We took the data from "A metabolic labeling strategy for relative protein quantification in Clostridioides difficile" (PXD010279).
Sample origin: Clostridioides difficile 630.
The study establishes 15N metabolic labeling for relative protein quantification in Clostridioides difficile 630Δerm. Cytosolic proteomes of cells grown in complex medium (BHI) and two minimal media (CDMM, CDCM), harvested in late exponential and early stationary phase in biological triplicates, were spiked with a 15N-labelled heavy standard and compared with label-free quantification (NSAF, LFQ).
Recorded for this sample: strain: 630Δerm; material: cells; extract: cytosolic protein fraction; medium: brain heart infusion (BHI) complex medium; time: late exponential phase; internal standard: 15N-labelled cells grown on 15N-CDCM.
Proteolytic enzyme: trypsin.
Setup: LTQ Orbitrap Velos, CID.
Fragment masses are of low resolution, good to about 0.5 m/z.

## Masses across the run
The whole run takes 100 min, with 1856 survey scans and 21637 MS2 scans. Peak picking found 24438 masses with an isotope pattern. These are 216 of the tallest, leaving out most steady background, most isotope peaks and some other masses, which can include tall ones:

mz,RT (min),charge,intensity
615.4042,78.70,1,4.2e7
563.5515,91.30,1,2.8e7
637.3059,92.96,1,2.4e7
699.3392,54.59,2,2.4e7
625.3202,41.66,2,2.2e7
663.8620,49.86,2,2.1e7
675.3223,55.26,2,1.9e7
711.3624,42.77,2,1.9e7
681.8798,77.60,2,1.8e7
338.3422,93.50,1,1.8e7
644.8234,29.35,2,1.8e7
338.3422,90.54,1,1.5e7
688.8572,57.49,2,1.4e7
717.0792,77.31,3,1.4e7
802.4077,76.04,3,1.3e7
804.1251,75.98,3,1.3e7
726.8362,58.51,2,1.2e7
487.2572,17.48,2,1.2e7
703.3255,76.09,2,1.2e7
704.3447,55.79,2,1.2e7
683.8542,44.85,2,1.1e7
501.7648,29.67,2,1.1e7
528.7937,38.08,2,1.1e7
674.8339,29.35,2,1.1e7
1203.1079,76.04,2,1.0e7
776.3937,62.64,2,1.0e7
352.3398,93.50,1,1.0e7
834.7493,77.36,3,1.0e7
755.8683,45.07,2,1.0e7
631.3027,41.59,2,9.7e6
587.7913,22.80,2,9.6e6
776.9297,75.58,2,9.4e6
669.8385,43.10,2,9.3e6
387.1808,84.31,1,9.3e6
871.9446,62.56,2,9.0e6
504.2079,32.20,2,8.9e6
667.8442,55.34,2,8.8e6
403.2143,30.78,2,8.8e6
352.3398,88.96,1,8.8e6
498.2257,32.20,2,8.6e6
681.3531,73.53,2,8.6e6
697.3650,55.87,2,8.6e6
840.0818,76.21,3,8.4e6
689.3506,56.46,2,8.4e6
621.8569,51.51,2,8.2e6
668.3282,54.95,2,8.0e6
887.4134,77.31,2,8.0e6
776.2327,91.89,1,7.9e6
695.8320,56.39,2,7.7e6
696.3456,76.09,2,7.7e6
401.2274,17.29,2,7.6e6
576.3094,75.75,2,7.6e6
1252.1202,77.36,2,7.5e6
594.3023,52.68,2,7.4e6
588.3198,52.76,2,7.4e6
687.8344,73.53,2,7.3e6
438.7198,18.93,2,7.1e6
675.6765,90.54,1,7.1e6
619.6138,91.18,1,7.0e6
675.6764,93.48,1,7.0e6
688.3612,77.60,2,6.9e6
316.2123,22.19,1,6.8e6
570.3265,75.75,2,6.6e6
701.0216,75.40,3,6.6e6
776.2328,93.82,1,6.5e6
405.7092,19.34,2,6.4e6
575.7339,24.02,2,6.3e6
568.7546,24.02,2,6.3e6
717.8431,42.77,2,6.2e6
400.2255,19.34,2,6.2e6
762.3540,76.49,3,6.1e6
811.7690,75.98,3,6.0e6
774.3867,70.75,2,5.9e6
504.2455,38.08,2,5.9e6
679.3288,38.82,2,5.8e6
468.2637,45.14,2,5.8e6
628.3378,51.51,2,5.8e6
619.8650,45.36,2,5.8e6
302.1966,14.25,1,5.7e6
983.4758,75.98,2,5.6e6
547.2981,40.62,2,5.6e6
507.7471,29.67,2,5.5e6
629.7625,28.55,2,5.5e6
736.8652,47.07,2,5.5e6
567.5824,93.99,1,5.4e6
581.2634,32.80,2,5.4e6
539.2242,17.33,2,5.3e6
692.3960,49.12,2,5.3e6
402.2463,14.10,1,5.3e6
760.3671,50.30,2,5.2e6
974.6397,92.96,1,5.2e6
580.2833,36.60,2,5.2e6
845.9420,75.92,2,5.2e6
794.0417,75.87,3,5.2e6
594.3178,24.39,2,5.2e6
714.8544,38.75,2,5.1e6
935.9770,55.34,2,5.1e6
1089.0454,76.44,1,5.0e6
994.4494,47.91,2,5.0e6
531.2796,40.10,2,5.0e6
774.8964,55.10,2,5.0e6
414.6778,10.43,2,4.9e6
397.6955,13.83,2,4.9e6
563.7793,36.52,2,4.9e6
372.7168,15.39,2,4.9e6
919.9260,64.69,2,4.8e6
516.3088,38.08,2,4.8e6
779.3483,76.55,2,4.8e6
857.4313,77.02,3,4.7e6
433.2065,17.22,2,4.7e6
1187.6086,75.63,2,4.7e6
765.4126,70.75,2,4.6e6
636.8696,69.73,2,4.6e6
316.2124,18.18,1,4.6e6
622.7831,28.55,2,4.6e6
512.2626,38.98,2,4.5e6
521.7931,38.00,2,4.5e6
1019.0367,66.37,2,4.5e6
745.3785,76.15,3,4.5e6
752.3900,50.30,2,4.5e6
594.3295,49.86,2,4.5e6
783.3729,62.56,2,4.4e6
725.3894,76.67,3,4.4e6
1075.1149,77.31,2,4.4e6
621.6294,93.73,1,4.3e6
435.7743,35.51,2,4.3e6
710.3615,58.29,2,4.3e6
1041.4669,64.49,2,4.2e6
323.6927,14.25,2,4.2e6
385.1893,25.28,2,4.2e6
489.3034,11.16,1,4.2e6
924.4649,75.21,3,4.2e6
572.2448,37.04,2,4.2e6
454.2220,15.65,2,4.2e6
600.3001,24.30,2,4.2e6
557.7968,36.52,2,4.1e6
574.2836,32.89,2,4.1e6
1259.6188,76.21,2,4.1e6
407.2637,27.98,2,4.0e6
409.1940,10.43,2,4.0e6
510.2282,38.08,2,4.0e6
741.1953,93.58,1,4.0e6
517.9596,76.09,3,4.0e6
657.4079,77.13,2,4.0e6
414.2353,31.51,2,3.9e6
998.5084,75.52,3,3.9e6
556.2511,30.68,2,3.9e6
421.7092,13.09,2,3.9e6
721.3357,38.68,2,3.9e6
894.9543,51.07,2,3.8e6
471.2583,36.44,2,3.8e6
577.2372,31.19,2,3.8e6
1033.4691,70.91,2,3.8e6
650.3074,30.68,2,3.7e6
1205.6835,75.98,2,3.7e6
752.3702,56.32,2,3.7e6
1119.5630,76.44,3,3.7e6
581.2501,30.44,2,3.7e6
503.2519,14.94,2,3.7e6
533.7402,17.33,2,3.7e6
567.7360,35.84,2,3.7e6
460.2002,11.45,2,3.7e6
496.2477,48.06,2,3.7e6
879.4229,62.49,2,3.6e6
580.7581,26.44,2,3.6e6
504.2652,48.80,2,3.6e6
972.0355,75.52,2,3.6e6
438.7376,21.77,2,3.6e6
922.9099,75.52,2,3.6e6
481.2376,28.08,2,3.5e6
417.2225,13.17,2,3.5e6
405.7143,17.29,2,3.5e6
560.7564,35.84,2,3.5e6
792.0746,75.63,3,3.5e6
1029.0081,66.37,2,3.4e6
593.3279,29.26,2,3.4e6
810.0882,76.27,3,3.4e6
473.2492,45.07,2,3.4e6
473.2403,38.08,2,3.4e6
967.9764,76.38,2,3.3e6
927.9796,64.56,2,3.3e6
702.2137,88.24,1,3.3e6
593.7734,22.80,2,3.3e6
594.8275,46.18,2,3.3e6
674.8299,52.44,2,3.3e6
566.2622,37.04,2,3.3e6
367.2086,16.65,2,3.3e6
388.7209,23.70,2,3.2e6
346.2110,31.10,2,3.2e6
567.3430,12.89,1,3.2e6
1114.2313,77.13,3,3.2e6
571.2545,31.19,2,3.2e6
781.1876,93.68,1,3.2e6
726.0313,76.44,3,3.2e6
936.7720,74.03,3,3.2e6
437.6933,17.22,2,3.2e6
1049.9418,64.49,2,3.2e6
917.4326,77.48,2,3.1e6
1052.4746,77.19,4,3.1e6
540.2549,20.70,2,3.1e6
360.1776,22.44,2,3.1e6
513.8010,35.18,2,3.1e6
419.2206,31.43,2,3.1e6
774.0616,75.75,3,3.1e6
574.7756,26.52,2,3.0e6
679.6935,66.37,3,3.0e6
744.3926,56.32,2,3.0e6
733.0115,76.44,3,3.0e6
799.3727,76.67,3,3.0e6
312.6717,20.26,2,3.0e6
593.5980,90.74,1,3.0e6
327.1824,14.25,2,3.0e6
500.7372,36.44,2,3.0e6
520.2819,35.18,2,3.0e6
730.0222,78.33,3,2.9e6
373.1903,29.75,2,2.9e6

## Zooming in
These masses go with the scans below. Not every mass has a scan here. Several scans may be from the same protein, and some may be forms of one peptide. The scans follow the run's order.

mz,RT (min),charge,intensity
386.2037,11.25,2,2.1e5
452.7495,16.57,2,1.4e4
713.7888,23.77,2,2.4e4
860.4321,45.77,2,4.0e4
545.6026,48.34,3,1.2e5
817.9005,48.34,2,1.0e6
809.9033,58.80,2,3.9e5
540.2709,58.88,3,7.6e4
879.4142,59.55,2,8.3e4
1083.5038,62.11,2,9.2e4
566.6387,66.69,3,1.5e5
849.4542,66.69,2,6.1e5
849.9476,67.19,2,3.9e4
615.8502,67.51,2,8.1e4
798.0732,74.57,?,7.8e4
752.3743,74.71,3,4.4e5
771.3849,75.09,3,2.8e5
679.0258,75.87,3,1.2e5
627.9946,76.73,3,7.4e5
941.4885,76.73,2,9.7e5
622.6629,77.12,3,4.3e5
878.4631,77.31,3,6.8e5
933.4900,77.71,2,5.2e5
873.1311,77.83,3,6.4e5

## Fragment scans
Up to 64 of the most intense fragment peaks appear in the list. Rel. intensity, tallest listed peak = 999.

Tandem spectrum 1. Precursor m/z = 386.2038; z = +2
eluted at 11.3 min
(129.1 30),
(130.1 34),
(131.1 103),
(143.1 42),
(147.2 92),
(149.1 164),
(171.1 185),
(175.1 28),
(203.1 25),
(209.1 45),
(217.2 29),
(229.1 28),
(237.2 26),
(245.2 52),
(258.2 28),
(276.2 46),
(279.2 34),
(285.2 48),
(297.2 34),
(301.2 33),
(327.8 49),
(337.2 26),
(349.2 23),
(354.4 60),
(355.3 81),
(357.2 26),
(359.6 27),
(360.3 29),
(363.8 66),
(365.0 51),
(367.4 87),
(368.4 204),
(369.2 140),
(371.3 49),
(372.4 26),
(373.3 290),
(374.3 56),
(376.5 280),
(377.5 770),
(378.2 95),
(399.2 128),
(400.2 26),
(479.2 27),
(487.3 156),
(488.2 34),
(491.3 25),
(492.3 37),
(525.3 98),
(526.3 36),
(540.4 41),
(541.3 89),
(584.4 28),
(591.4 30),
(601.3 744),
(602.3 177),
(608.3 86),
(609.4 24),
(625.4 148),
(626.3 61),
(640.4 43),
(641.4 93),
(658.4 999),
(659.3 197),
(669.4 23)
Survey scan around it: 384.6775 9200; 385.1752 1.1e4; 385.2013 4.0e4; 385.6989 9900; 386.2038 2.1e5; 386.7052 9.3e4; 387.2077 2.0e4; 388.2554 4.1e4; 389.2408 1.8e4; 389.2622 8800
Candidates, best first:
1) LGNNPEK (0.99)
Peaks accounted for:
- 147.2: y1
- 276.2: y2
- 373.3: y3
- 487.3: y4
- 601.3: y5
- 658.4: y6
- 171.1: b2
- 285.2: b3
- 399.2: b4
- 625.4: b6
- 130.1: y1-NH3
- 258.2: y2-H2O
- 355.3: y3-H2O
- 640.4: y6-H2O
- 641.4: y6-NH3
- 479.2: b5-NH3
- 608.3: b6-NH3
- 143.1: a2
- 371.3: a4
- 377.5: precursor-H2O^2+
- 374.3: y3 M+1
- 400.2: b4 M+1
- 488.2: y4 M+1
- 602.3: y5 M+1
- 609.4: b6-NH3 M+1
- 626.3: b6 M+1
- 659.3: y6 M+1

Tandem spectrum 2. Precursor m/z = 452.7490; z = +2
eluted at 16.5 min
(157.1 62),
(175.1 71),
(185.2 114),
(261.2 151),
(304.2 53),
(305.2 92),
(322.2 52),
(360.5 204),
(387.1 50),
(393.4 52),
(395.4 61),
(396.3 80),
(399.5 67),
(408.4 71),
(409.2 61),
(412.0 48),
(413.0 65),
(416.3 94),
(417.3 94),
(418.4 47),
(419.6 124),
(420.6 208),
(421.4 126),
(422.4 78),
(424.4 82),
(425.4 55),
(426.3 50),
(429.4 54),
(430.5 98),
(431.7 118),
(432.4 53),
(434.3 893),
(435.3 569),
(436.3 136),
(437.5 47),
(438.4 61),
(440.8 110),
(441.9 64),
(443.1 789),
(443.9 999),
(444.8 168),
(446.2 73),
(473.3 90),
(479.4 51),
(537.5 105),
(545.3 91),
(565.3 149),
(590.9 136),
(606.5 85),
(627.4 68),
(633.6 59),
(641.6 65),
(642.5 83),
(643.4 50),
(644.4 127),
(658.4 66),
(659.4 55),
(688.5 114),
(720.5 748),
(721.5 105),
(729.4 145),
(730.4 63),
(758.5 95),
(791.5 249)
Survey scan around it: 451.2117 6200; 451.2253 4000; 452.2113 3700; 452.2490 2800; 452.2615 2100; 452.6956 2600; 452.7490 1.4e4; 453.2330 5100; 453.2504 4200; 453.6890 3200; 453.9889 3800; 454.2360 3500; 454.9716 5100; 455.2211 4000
Candidates, best first:
1) IANM[+15.9949]VVNK (0.95)
Peaks accounted for:
- 261.2: y2
- 606.5: y5
- 720.5: y6
- 791.5: y7
- 396.3: y7^2+
- 185.2: b2
- 446.2: b4
- 545.3: b5
- 644.4: b6
- 758.5: b7
- 627.4: b6-NH3
- 443.9: precursor-H2O^2+
- 721.5: y6 M+1

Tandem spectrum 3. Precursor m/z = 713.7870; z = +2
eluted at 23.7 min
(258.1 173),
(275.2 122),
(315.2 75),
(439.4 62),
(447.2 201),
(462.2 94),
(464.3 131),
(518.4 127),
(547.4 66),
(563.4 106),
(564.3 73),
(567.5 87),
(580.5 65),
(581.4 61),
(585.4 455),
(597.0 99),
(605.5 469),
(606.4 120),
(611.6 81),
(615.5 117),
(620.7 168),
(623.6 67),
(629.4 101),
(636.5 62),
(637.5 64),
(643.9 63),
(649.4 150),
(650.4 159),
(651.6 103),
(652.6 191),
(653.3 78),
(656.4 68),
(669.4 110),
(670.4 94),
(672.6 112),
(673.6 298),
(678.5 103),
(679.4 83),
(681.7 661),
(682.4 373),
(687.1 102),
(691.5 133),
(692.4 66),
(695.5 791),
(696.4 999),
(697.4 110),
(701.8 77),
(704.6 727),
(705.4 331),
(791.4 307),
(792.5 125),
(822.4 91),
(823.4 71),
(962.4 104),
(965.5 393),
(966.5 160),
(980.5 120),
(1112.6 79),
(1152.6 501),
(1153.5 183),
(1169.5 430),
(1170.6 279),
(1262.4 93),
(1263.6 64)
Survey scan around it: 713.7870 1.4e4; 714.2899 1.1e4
Candidates, best first:
1) WAGM[+15.9949]C[+71.0371]GESAGDQK (0.99)
Peaks accounted for:
- 275.2: y2
- 447.2: y4
- 518.4: y5
- 605.5: y6
- 791.4: y8
- 965.5: y9
- 1112.6: y10
- 1169.5: y11
- 585.4: y11^2+
- 620.7: y12^2+
- 258.1: b2
- 315.2: b3
- 462.2: b4
- 636.5: b5
- 822.4: b7
- 980.5: b9
- 1152.6: b11
- 962.4: b9-H2O
- 704.6: precursor-H2O^2+
- 606.4: y6 M+1
- 792.5: y8 M+1
- 966.5: y9 M+1
- 1153.5: b11 M+1
- 1170.6: y11 M+1

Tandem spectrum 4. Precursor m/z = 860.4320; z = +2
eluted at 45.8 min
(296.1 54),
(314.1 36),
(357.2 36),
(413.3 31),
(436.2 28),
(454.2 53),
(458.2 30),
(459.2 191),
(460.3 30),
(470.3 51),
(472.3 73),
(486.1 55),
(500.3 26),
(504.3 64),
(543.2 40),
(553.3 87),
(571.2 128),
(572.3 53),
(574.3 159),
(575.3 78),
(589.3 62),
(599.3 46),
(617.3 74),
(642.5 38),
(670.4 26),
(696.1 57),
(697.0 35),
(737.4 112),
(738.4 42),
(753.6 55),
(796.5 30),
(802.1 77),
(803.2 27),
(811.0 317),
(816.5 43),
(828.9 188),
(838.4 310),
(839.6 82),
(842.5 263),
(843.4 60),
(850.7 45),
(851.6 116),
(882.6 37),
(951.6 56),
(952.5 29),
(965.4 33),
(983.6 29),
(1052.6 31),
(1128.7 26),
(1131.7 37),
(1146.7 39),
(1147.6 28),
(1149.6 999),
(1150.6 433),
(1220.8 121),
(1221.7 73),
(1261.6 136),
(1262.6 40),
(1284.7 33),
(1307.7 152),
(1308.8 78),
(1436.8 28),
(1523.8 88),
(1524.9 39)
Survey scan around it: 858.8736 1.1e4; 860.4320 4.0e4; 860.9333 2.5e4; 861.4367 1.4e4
Candidates, best first:
1) VPSESAPTLTYN[+0.9840]NIGR (0.85)
2) VPSESAPTLTYNN[+0.9840]IGR (0.10)
Fragments explained for the leading candidate:
- 459.2: y4
- 574.3: y5
- 737.4: y6
- 838.4: y7
- 951.6: y8
- 1052.6: y9
- 1149.6: y10
- 1220.8: y11
- 1307.7: y12
- 1436.8: y13
- 1523.8: y14
- 811.0: y15^2+
- 413.3: b4
- 500.3: b5
- 571.2: b6
- 882.6: b9
- 983.6: b10
- 1146.7: b11
- 1261.6: b12
- 553.3: b6-H2O
- 965.4: b10-H2O
- 1128.7: b11-H2O
- 472.3: a5
- 851.6: precursor-H2O^2+
- 460.3: y4 M+1
- 572.3: b6 M+1
- 738.4: y6 M+1
- 839.6: y7 M+1
- 952.5: y8 M+1
- 1147.6: b11 M+1
- 1150.6: y10 M+1
- 1221.7: y11 M+1
- 1262.6: b12 M+1
- 1308.8: y12 M+1
- 1524.9: y14 M+1

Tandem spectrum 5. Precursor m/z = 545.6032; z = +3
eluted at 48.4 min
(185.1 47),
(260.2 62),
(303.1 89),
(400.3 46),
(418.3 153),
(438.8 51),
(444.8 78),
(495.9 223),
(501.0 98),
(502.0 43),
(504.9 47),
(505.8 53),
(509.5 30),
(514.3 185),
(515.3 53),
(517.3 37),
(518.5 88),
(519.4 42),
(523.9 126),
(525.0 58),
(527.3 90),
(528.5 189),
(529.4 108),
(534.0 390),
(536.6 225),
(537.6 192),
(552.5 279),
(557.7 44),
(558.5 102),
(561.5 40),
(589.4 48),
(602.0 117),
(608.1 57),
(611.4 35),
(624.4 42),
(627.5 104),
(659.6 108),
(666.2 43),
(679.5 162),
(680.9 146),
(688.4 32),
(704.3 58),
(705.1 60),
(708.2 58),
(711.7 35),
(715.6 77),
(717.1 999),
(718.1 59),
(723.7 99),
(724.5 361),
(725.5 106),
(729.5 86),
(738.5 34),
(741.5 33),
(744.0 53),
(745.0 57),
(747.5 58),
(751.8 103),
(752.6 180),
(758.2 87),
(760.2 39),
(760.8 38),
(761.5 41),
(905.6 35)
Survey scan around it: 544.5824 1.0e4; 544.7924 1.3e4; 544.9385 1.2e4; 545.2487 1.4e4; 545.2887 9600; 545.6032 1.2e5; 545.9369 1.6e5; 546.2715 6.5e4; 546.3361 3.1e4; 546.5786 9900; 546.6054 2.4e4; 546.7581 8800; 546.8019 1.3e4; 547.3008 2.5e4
Candidates, best first:
1) LADDVLNM[+15.9949]GTAEEIK (0.99)
Peaks accounted for:
- 260.2: y2
- 518.5: y4
- 589.4: y5
- 747.5: y7
- 504.9: y9^2+
- 561.5: y10^2+
- 761.5: y14^2+
- 185.1: b2
- 514.3: b5
- 627.5: b6
- 741.5: b7
- 444.8: b8^2+
- 523.9: b10^2+
- 688.4: b13^2+
- 745.0: b14^2+
- 495.9: y9-H2O^2+
- 552.5: y10-H2O^2+
- 602.0: y11-H2O^2+
- 717.1: y13-H2O^2+
- 679.5: b13-H2O^2+
- 515.3: b5 M+1

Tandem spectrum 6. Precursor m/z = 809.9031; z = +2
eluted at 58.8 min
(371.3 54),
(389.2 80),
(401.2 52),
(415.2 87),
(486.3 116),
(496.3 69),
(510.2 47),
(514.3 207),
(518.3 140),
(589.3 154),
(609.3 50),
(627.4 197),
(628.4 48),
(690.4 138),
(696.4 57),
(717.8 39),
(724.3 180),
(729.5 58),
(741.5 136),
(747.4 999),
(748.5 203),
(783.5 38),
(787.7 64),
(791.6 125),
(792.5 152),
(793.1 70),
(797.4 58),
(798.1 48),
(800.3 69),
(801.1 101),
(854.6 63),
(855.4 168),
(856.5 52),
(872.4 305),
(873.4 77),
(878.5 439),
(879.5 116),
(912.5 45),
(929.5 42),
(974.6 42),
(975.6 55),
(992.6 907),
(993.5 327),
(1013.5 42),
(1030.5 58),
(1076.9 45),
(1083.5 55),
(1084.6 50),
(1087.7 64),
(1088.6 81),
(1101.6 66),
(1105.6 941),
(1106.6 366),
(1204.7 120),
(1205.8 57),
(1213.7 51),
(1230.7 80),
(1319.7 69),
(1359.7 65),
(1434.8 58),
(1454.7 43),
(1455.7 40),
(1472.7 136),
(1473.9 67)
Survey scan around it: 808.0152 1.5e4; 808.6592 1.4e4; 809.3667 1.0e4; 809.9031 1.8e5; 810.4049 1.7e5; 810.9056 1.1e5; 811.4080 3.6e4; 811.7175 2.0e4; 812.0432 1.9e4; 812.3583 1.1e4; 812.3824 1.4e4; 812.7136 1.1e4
Against scan 5, the neutral mass is about 16.00 Da lighter. Shared peaks include scan 5's b5, b6, b7, y4, y5 and y7.
Candidates, best first:
1) LADDVLNMGTAEEIK (0.99)
Peaks accounted for:
- 389.2: y3
- 518.3: y4
- 589.3: y5
- 690.4: y6
- 747.4: y7
- 878.5: y8
- 992.6: y9
- 1105.6: y10
- 1204.7: y11
- 1319.7: y12
- 1434.8: y13
- 415.2: b4
- 514.3: b5
- 627.4: b6
- 741.5: b7
- 872.4: b8
- 929.5: b9
- 1030.5: b10
- 1101.6: b11
- 1230.7: b12
- 1359.7: b13
- 1472.7: b14
- 371.3: y3-H2O
- 729.5: y7-H2O
- 974.6: y9-H2O
- 1087.7: y10-H2O
- 1088.6: y10-NH3
- 496.3: b5-H2O
- 609.3: b6-H2O
- 854.6: b8-H2O
- 855.4: b8-NH3
- 912.5: b9-NH3
- 1013.5: b10-NH3
- 1083.5: b11-H2O
- 1213.7: b12-NH3
- 1454.7: b14-H2O
- 486.3: a5
- 801.1: precursor-H2O^2+
- 628.4: b6 M+1
- 748.5: y7 M+1
- 856.5: b8-NH3 M+1
- 873.4: b8 M+1
- 879.5: y8 M+1
- 993.5: y9 M+1
- 1106.6: y10 M+1
- 1205.8: y11 M+1
- 1473.9: b14 M+1

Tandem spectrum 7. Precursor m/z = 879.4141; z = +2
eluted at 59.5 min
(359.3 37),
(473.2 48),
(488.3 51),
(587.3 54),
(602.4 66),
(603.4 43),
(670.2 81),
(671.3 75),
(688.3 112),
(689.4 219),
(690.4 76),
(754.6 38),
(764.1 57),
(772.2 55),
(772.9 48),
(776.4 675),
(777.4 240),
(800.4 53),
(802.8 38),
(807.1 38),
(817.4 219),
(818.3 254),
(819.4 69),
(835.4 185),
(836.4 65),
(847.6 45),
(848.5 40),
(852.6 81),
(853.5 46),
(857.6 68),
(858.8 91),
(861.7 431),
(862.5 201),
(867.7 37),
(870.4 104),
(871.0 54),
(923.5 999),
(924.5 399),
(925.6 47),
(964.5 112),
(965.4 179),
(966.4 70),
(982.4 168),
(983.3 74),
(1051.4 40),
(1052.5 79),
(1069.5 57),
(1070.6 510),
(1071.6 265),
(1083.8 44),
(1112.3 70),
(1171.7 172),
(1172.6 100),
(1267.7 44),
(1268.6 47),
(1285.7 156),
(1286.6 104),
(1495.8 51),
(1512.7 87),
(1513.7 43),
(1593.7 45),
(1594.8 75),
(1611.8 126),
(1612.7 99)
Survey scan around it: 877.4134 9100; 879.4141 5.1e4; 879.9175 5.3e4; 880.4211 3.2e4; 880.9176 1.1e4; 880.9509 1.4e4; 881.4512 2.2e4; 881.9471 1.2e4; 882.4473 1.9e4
Candidates, best first:
1) VDEENTFFSSNEIVK (0.99)
Peaks accounted for:
- 359.3: y3
- 488.3: y4
- 602.4: y5
- 689.4: y6
- 776.4: y7
- 923.5: y8
- 1070.6: y9
- 1171.7: y10
- 1285.7: y11
- 473.2: b4
- 587.3: b5
- 688.3: b6
- 835.4: b7
- 982.4: b8
- 1069.5: b9
- 1512.7: b13
- 1611.8: b14
- 1267.7: y11-H2O
- 1268.6: y11-NH3
- 670.2: b6-H2O
- 817.4: b7-H2O
- 818.3: b7-NH3
- 964.5: b8-H2O
- 965.4: b8-NH3
- 1051.4: b9-H2O
- 1593.7: b14-H2O
- 1594.8: b14-NH3
- 870.4: precursor-H2O^2+
- 690.4: y6 M+1
- 777.4: y7 M+1
- 819.4: b7-NH3 M+1
- 836.4: b7 M+1
- 924.5: y8 M+1
- 966.4: b8-NH3 M+1
- 983.3: b8 M+1
- 1071.6: y9 M+1
- 1172.6: y10 M+1
- 1286.6: y11 M+1
- 1513.7: b13 M+1
- 1612.7: b14 M+1

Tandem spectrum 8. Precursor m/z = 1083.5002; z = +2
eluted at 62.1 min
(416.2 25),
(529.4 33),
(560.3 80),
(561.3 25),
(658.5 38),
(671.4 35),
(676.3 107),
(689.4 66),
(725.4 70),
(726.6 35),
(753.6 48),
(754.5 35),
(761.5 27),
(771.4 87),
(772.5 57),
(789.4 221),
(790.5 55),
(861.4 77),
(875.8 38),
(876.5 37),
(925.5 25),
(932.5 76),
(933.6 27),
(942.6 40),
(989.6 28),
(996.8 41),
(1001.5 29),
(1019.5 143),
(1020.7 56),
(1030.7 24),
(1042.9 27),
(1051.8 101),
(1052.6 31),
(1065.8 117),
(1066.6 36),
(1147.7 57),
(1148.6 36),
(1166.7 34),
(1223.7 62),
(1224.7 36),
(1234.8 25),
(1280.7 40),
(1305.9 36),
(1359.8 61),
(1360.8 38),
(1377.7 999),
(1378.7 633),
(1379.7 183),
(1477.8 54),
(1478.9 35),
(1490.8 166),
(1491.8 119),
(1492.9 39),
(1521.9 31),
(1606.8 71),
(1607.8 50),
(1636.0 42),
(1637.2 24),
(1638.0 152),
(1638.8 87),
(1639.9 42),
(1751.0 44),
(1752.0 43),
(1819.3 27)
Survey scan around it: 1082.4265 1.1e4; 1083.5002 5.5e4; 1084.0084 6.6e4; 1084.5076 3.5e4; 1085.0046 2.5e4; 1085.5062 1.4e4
Candidates, best first:
1) SSQIIM[+15.9949]LPGGFSAGDEPDGSGK (0.99)
Peaks accounted for:
- 560.3: y6
- 689.4: y7
- 861.4: y9
- 932.5: y10
- 1019.5: y11
- 1166.7: y12
- 1223.7: y13
- 1280.7: y14
- 1377.7: y15
- 1490.8: y16
- 1638.0: y17
- 1751.0: y18
- 996.8: y20^2+
- 416.2: b4
- 529.4: b5
- 676.3: b6
- 789.4: b7
- 1147.7: b11
- 1234.8: b12
- 1305.9: b13
- 1477.8: b15
- 1606.8: b16
- 671.4: y7-H2O
- 1001.5: y11-H2O
- 1359.8: y15-H2O
- 658.5: b6-H2O
- 771.4: b7-H2O
- 925.5: b9-H2O
- 761.5: a7
- 561.3: y6 M+1
- 790.5: b7 M+1
- 933.6: y10 M+1
- 1020.7: y11 M+1
- 1224.7: y13 M+1
- 1360.8: y15-H2O M+1
- 1378.7: y15 M+1
- 1478.9: b15 M+1
- 1491.8: y16 M+1
- 1607.8: b16 M+1
- 1638.8: y17 M+1
- 1752.0: y18 M+1

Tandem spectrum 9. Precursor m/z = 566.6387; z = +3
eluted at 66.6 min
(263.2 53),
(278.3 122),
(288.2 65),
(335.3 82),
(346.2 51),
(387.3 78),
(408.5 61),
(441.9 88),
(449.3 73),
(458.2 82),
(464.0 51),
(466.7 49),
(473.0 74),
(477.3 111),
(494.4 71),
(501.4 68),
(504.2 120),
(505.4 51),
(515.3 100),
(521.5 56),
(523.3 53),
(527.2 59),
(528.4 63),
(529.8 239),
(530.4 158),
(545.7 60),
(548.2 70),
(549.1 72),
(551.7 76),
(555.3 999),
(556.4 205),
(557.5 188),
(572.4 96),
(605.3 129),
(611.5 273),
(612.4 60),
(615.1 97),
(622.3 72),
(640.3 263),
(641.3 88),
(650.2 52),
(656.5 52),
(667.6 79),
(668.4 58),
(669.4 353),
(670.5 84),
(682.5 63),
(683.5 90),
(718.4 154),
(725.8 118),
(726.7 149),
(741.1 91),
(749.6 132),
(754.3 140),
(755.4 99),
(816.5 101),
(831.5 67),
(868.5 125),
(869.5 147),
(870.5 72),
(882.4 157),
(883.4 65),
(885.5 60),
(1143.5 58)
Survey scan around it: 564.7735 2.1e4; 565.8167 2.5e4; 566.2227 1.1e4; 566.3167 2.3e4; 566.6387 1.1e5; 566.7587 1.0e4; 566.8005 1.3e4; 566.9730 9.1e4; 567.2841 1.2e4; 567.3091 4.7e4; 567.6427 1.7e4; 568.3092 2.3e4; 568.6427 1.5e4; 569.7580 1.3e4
Candidates, best first:
1) ISYLYNQFNPAVLR (0.99)
Peaks accounted for:
- 288.2: y2
- 387.3: y3
- 458.2: y4
- 555.3: y5
- 278.3: y5^2+
- 669.4: y6
- 335.3: y6^2+
- 816.5: y7
- 473.0: y8^2+
- 529.8: y9^2+
- 611.5: y10^2+
- 749.6: y12^2+
- 477.3: b4
- 640.3: b5
- 754.3: b6
- 882.4: b7
- 441.9: b7^2+
- 515.3: b8^2+
- 1143.5: b9
- 572.4: b9^2+
- 656.5: b11^2+
- 346.2: b3-H2O
- 622.3: b5-H2O
- 449.3: a4
- 556.4: y5 M+1
- 641.3: b5 M+1
- 670.5: y6 M+1
- 883.4: b7 M+1

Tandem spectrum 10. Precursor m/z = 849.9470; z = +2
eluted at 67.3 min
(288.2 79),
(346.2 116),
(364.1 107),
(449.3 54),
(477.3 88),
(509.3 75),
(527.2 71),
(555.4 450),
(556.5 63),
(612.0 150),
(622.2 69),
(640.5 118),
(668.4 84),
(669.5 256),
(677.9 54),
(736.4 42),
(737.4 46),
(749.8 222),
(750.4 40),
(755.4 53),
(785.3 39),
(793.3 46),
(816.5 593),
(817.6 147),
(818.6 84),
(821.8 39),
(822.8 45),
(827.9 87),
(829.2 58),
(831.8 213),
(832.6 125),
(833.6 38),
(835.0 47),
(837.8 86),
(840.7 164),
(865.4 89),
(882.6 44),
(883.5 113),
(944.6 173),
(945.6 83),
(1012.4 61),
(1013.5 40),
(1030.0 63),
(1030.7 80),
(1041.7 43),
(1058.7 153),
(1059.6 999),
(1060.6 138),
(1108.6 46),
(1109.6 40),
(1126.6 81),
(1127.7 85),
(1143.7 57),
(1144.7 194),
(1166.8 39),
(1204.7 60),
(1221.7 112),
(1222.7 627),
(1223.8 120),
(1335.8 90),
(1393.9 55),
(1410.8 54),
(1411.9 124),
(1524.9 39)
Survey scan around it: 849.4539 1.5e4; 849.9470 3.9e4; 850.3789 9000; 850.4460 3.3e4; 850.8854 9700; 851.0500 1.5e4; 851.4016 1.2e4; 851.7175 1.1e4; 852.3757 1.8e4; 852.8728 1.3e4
Compared with scan 9, the neutral mass is about 0.99 Da heavier. Shared peaks include that scan's b4, b5, y2, y5, y6, y7 and y12^2+.
Candidates, best first:
1) ISYLYN[+0.9840]QFNPAVLR (0.95)
Peaks accounted for:
- 288.2: y2
- 555.4: y5
- 669.5: y6
- 816.5: y7
- 944.6: y8
- 1059.6: y9
- 1222.7: y10
- 612.0: y10^2+
- 1335.8: y11
- 668.4: y11^2+
- 749.8: y12^2+
- 364.1: b3
- 477.3: b4
- 640.5: b5
- 755.4: b6
- 883.5: b7
- 1030.7: b8
- 1144.7: b9
- 1411.9: b12
- 1524.9: b13
- 1041.7: y9-H2O
- 1204.7: y10-H2O
- 346.2: b3-H2O
- 737.4: b6-H2O
- 1012.4: b8-H2O
- 1126.6: b9-H2O
- 449.3: a4
- 556.5: y5 M+1
- 817.6: y7 M+1
- 945.6: y8 M+1
- 1060.6: y9 M+1
- 1223.8: y10 M+1

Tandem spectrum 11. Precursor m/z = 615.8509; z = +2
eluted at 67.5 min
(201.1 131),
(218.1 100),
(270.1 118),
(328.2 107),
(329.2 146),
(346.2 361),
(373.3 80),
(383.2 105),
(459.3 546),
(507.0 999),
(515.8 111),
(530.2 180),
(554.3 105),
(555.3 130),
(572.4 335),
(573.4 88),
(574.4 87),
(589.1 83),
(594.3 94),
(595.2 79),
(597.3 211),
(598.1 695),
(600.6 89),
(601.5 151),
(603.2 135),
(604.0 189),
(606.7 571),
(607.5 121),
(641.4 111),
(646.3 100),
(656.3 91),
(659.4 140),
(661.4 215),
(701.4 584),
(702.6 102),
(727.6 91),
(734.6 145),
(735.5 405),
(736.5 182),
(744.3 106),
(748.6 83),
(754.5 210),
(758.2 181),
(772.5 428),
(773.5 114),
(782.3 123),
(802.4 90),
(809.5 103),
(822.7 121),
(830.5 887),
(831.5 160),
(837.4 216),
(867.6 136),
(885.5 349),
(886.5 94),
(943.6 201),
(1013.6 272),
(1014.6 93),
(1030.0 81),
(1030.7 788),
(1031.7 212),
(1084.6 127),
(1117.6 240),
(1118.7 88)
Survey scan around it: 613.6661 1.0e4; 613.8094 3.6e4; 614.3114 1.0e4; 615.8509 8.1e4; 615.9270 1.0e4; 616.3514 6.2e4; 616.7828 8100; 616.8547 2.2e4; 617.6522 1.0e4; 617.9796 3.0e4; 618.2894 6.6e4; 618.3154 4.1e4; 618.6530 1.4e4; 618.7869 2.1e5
Candidates, best first:
1) ISSLEELLQAK (0.99)
Peaks accounted for:
- 218.1: y2
- 346.2: y3
- 459.3: y4
- 572.4: y5
- 701.4: y6
- 830.5: y7
- 943.6: y8
- 1030.7: y9
- 1117.6: y10
- 201.1: b2
- 659.4: b6
- 772.5: b7
- 885.5: b8
- 1013.6: b9
- 1084.6: b10
- 328.2: y3-H2O
- 329.2: y3-NH3
- 270.1: b3-H2O
- 383.2: b4-H2O
- 641.4: b6-H2O
- 754.5: b7-H2O
- 867.6: b8-H2O
- 373.3: a4
- 606.7: precursor-H2O^2+
- 573.4: y5 M+1
- 702.6: y6 M+1
- 773.5: b7 M+1
- 831.5: y7 M+1
- 886.5: b8 M+1
- 1014.6: b9 M+1
- 1031.7: y9 M+1
- 1118.7: y10 M+1

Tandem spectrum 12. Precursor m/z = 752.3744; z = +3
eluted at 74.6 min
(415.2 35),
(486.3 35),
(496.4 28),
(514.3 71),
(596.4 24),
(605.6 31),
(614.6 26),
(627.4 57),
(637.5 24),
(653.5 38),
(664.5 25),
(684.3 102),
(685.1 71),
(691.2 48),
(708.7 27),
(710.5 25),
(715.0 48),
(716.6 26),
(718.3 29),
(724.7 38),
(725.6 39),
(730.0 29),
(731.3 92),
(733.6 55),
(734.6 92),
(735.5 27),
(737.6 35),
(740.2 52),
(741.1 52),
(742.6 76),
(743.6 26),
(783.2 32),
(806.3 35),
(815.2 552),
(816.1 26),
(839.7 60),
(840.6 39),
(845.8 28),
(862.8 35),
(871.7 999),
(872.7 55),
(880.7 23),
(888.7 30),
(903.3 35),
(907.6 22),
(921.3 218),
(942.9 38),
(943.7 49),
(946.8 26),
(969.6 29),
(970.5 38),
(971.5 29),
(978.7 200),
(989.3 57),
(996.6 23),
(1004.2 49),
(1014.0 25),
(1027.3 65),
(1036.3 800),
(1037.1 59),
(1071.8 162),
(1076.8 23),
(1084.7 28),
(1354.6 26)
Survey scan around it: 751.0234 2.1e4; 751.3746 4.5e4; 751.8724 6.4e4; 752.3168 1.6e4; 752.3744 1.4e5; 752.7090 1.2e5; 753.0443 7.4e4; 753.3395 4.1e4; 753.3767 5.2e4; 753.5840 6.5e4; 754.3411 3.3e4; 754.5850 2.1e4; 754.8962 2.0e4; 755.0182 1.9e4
Relative to scan 5, the neutral mass is about 620.31 Da heavier. The peaks in common include scan 5's b5 and b6. Moved by the same mass, divided by the ion's charge: scan 5's y2 to 880.7 (y7 here), y9^2+ to 815.2 (y14^2+ here), y10^2+ to 871.7 (y15^2+ here), y14^2+ to 1071.8 (y19^2+ here).
Candidates, best first:
1) LADDVLNM[+15.9949]GTAEEIKSYIEK (0.99)
Peaks accounted for:
- 880.7: y7
- 605.6: y10^2+
- 684.3: y12^2+
- 815.2: y14^2+
- 871.7: y15^2+
- 921.3: y16^2+
- 978.7: y17^2+
- 1036.3: y18^2+
- 1071.8: y19^2+
- 415.2: b4
- 514.3: b5
- 627.4: b6

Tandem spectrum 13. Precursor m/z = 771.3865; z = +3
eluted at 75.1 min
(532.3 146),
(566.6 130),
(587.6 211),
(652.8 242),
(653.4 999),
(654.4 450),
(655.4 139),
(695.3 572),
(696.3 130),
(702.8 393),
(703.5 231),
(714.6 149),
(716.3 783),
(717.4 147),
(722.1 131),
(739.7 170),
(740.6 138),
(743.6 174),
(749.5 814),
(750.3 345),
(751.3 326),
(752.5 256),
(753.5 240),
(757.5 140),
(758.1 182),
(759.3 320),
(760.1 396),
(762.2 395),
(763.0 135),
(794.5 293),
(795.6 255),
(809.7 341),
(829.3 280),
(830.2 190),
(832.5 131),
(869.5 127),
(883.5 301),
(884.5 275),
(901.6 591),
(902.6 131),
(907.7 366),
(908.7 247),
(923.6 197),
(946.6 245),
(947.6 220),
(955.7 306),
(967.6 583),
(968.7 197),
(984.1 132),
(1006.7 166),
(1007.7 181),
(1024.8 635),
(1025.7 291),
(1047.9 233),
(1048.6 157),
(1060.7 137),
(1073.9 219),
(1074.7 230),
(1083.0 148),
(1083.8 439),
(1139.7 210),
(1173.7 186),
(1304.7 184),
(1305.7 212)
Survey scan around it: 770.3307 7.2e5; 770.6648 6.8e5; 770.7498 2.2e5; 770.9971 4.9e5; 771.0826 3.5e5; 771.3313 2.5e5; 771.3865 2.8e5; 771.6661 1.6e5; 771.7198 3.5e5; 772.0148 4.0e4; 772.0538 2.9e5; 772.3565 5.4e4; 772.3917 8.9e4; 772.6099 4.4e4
Candidates, best first:
1) ILNRYDVEGISEEVYENAAK (0.99)
Peaks accounted for:
- 532.3: y5
- 695.3: y6
- 794.5: y7
- 923.6: y8
- 1139.7: y10
- 1060.7: b9
- 1173.7: b10
- 587.6: b10^2+
- 760.1: b13^2+
- 809.7: b14^2+
- 955.7: b16^2+
- 1047.9: b18^2+
- 1083.8: b19^2+
- 757.5: b6-H2O
- 946.6: b16-H2O^2+
- 1074.7: b19-H2O^2+
- 696.3: y6 M+1

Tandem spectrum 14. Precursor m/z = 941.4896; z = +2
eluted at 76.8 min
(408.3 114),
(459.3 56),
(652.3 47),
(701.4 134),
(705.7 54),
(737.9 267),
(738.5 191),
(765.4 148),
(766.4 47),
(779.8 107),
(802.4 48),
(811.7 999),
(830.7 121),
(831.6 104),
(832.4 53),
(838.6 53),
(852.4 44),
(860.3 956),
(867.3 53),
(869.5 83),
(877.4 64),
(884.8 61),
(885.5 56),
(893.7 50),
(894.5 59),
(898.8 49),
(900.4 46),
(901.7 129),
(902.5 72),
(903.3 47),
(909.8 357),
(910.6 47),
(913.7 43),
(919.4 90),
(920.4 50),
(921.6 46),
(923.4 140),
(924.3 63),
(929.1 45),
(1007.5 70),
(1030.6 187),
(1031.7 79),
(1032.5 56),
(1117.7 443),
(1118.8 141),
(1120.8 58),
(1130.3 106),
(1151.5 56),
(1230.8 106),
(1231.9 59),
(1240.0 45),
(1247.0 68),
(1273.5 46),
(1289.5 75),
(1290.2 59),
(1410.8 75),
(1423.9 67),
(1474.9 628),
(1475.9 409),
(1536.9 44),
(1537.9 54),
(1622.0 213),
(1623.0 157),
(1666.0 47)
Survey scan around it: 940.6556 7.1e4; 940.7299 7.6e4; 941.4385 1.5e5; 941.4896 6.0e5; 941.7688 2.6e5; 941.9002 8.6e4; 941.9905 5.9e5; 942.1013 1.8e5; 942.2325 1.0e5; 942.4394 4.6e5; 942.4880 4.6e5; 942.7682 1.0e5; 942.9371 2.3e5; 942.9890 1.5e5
Relative to scan 11, this peptide measures about 651.28 Da heavier. Shared peaks include that scan's y4, y6, y7, y9 and y10. Shifted by that mass: scan 11's b2 to 852.4 (b7 here), b8 to 1536.9 (b13 here).
Candidates, best first:
1) IM[+15.9949]FPM[+15.9949]ISSLEELLQAK (0.99)
Peaks accounted for:
- 459.3: y4
- 701.4: y6
- 830.7: y7
- 1030.6: y9
- 1117.7: y10
- 1230.8: y11
- 1474.9: y13
- 737.9: y13^2+
- 1622.0: y14
- 811.7: y14^2+
- 408.3: b3
- 652.3: b5
- 765.4: b6
- 852.4: b7
- 1536.9: b13
- 766.4: b6 M+1
- 1031.7: y9 M+1
- 1118.8: y10 M+1
- 1231.9: y11 M+1
- 1475.9: y13 M+1
- 1623.0: y14 M+1

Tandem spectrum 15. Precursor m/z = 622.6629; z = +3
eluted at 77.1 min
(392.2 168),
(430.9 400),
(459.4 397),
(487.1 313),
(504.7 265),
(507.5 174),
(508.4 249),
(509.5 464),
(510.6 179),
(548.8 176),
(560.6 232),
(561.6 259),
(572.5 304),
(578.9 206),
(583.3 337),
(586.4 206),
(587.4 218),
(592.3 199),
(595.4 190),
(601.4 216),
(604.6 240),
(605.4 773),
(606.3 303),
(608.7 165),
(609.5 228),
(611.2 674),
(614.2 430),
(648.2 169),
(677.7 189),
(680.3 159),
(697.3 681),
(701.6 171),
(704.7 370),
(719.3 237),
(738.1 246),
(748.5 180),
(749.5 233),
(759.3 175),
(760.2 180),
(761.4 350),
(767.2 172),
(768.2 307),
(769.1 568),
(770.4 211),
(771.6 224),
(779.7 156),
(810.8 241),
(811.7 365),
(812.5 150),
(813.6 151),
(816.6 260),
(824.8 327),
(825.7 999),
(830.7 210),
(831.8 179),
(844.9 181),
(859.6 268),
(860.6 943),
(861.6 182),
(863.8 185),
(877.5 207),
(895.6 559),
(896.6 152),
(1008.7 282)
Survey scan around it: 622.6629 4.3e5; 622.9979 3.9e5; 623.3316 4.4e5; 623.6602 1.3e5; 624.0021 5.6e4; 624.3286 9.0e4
Relative to scan 14, this peptide measures about 16.00 Da lighter. The peaks in common include scan 14's y4, y6, y13^2+ and y14^2+. Moved by the same mass: that scan's b3 to 392.2, b6 to 749.5.
Candidates, best first:
1) IMFPM[+15.9949]ISSLEELLQAK (0.85)
2) none of these (0.15)
Peaks accounted for:
- 459.4: y4
- 572.5: y5
- 701.6: y6
- 738.1: y13^2+
- 811.7: y14^2+
- 392.2: b3
- 749.5: b6
- 583.3: b10^2+
- 704.7: b12^2+
- 761.4: b13^2+
- 824.8: b14^2+
- 860.6: b15^2+

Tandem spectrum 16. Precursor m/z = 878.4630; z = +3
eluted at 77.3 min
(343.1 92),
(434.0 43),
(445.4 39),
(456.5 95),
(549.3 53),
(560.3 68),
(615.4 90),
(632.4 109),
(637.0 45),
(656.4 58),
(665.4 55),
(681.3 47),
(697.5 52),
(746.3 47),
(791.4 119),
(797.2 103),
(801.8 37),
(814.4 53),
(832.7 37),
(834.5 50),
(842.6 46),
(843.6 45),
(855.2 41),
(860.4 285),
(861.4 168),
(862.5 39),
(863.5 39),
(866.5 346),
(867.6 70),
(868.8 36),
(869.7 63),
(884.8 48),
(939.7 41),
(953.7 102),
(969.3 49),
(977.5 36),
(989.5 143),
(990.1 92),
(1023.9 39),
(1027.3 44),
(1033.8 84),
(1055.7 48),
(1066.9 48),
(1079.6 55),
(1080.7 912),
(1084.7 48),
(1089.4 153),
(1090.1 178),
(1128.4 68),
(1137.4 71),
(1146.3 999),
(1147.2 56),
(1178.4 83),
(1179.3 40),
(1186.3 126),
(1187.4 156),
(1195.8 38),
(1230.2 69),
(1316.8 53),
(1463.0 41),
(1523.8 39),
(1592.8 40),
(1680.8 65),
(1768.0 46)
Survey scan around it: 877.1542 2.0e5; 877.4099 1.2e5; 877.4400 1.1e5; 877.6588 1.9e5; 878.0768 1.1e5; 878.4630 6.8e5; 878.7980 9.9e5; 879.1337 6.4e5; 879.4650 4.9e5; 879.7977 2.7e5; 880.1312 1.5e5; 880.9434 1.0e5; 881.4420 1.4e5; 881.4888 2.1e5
Candidates, best first:
1) M[+15.9949]IPILLGM[+15.9949]GLDEFSMSPISILPAR (0.55)
2) M[+15.9949]IPILLGMGLDEFSM[+15.9949]SPISILPAR (0.25)
3) MIPILLGM[+15.9949]GLDEFSM[+15.9949]SPISILPAR (0.05)
Fragments explained for the leading candidate:
- 343.1: y3
- 456.5: y4
- 656.4: y6
- 866.5: y8
- 434.0: y8^2+
- 953.7: y9
- 1084.7: y10
- 1187.4: y22^2+
- 697.5: b6
- 1680.8: b15
- 989.5: b18^2+
- 1089.4: b20^2+
- 1146.3: b21^2+
- 1230.2: b23^2+
- 1178.4: y22-H2O^2+
- 1080.7: b20-H2O^2+
- 867.6: y8 M+1

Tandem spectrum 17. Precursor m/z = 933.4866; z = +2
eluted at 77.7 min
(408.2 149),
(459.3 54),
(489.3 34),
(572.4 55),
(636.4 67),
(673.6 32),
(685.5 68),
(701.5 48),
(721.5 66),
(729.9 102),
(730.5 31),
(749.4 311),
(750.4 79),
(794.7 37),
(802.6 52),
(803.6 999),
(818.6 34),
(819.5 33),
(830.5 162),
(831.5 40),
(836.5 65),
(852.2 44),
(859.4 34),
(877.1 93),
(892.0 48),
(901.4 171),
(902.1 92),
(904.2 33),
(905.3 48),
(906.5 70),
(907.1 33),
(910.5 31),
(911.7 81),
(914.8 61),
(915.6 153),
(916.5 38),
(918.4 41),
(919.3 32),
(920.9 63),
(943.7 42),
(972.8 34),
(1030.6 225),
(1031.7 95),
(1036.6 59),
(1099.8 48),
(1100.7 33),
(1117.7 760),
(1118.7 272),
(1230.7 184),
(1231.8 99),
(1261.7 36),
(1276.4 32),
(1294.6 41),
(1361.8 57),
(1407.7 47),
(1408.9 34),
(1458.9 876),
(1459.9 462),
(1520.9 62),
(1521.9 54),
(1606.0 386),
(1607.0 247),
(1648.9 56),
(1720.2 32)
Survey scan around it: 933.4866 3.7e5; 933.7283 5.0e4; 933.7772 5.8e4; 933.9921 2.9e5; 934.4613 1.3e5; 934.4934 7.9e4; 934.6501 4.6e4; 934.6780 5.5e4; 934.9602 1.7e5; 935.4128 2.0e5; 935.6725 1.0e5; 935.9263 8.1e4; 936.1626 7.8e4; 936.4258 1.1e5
The same neutral mass as scan 15, in a different charge state. A modification may sit on another residue here, which would move the fragments between the two sites. Recurring here: that scan's b6, y4, y5 and y6.
Candidates, best first:
1) IM[+15.9949]FPMISSLEELLQAK (0.99)
Peaks accounted for:
- 459.3: y4
- 572.4: y5
- 701.5: y6
- 830.5: y7
- 943.7: y8
- 1030.6: y9
- 1117.7: y10
- 1230.7: y11
- 1361.8: y12
- 1458.9: y13
- 729.9: y13^2+
- 1606.0: y14
- 803.6: y14^2+
- 877.1: y15^2+
- 408.2: b3
- 636.4: b5
- 749.4: b6
- 836.5: b7
- 1036.6: b9
- 1294.6: b11
- 1407.7: b12
- 1520.9: b13
- 1648.9: b14
- 906.5: b8-NH3
- 721.5: a6
- 750.4: b6 M+1
- 831.5: y7 M+1
- 1031.7: y9 M+1
- 1118.7: y10 M+1
- 1231.8: y11 M+1
- 1408.9: b12 M+1
- 1459.9: y13 M+1
- 1521.9: b13 M+1
- 1607.0: y14 M+1

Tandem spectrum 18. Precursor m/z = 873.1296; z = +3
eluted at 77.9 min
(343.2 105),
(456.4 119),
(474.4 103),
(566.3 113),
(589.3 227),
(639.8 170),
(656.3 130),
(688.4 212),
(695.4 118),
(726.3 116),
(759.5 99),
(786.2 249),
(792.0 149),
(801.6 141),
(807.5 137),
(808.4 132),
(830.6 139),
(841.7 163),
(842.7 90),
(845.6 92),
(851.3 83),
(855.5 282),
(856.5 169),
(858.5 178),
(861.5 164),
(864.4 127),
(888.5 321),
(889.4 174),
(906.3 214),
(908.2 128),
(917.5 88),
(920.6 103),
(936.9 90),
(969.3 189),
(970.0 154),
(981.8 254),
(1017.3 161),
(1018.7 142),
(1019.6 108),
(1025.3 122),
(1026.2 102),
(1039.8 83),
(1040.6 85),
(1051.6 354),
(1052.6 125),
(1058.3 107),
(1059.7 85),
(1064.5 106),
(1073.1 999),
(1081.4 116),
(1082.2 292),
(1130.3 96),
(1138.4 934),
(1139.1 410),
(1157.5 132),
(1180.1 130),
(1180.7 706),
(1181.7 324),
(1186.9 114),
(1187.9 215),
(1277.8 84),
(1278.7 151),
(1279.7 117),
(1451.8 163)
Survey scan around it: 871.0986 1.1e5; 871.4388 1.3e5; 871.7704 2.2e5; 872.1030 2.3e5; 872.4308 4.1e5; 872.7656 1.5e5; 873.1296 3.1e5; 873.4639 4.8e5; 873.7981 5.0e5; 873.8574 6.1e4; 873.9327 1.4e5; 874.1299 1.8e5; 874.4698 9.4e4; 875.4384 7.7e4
Candidates, best first:
1) MIPILLGMGLDEFSM[+15.9949]SPISILPAR (0.85)
2) none of these (0.15)
Peaks accounted for:
- 343.2: y3
- 456.4: y4
- 656.3: y6
- 969.3: y18^2+
- 1082.2: y20^2+
- 1039.8: b10
- 759.5: b14^2+
- 981.8: b18^2+
- 1186.9: b22^2+
- 1025.3: b19^2+ or y19^2+
- 1138.4: b21^2+ or y21^2+

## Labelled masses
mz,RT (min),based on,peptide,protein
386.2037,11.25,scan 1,LGNNPEK,purL
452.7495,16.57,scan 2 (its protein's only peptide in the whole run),IANM[+15.9949]VVNK,DNA 3'-5' helicase (Q189U3) (rests on one peptide)
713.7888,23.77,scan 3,WAGM[+15.9949]C[+71.0371]GESAGDQK,ptsI
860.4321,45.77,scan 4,VPSESAPTLTYN[+0.9840]NIGR (site uncertain),purL
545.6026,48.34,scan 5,LADDVLNM[+15.9949]GTAEEIK,ptsI
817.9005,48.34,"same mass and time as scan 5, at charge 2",LADDVLNM[+15.9949]GTAEEIK,ptsI
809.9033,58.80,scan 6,LADDVLNMGTAEEIK,ptsI
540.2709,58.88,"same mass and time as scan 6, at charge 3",LADDVLNMGTAEEIK,ptsI
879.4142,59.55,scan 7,VDEENTFFSSNEIVK,purL
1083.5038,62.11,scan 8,SSQIIM[+15.9949]LPGGFSAGDEPDGSGK,purL
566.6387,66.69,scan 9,ISYLYNQFNPAVLR,ptsI
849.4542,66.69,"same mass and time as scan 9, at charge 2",ISYLYNQFNPAVLR,ptsI
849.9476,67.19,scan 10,ISYLYN[+0.9840]QFNPAVLR,ptsI
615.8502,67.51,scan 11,ISSLEELLQAK,ptsI
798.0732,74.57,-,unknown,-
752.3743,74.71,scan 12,LADDVLNM[+15.9949]GTAEEIKSYIEK,ptsI
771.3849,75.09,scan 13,ILNRYDVEGISEEVYENAAK,purL
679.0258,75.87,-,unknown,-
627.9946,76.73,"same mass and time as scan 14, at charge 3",IM[+15.9949]FPM[+15.9949]ISSLEELLQAK,ptsI
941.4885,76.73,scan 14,IM[+15.9949]FPM[+15.9949]ISSLEELLQAK,ptsI
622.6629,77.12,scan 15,IMFPM[+15.9949]ISSLEELLQAK,ptsI
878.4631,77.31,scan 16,M[+15.9949]IPILLGM[+15.9949]GLDEFSMSPISILPAR (site uncertain),ptsI
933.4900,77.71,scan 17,IM[+15.9949]FPMISSLEELLQAK,ptsI
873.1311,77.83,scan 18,MIPILLGMGLDEFSM[+15.9949]SPISILPAR,ptsI

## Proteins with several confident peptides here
- Scans 1, 4, 7, 8 and 13: 5 peptides of Phosphoribosylformylglycinamidine synthase (purL, Q18CW3). These scans cover residues 47-66, 629-643, 764-770, 1058-1079 and 1128-1143 of its 1268 residues.
- Scans 3, 5, 6, 9, 10, 11, 12, 14, 15, 16, 17 and 18: 7 peptides of Phosphoenolpyruvate-protein phosphotransferase (ptsI, Q183J1). These scans cover residues 387-402, 469-482, 497-533 and 547-566 of its 570 residues.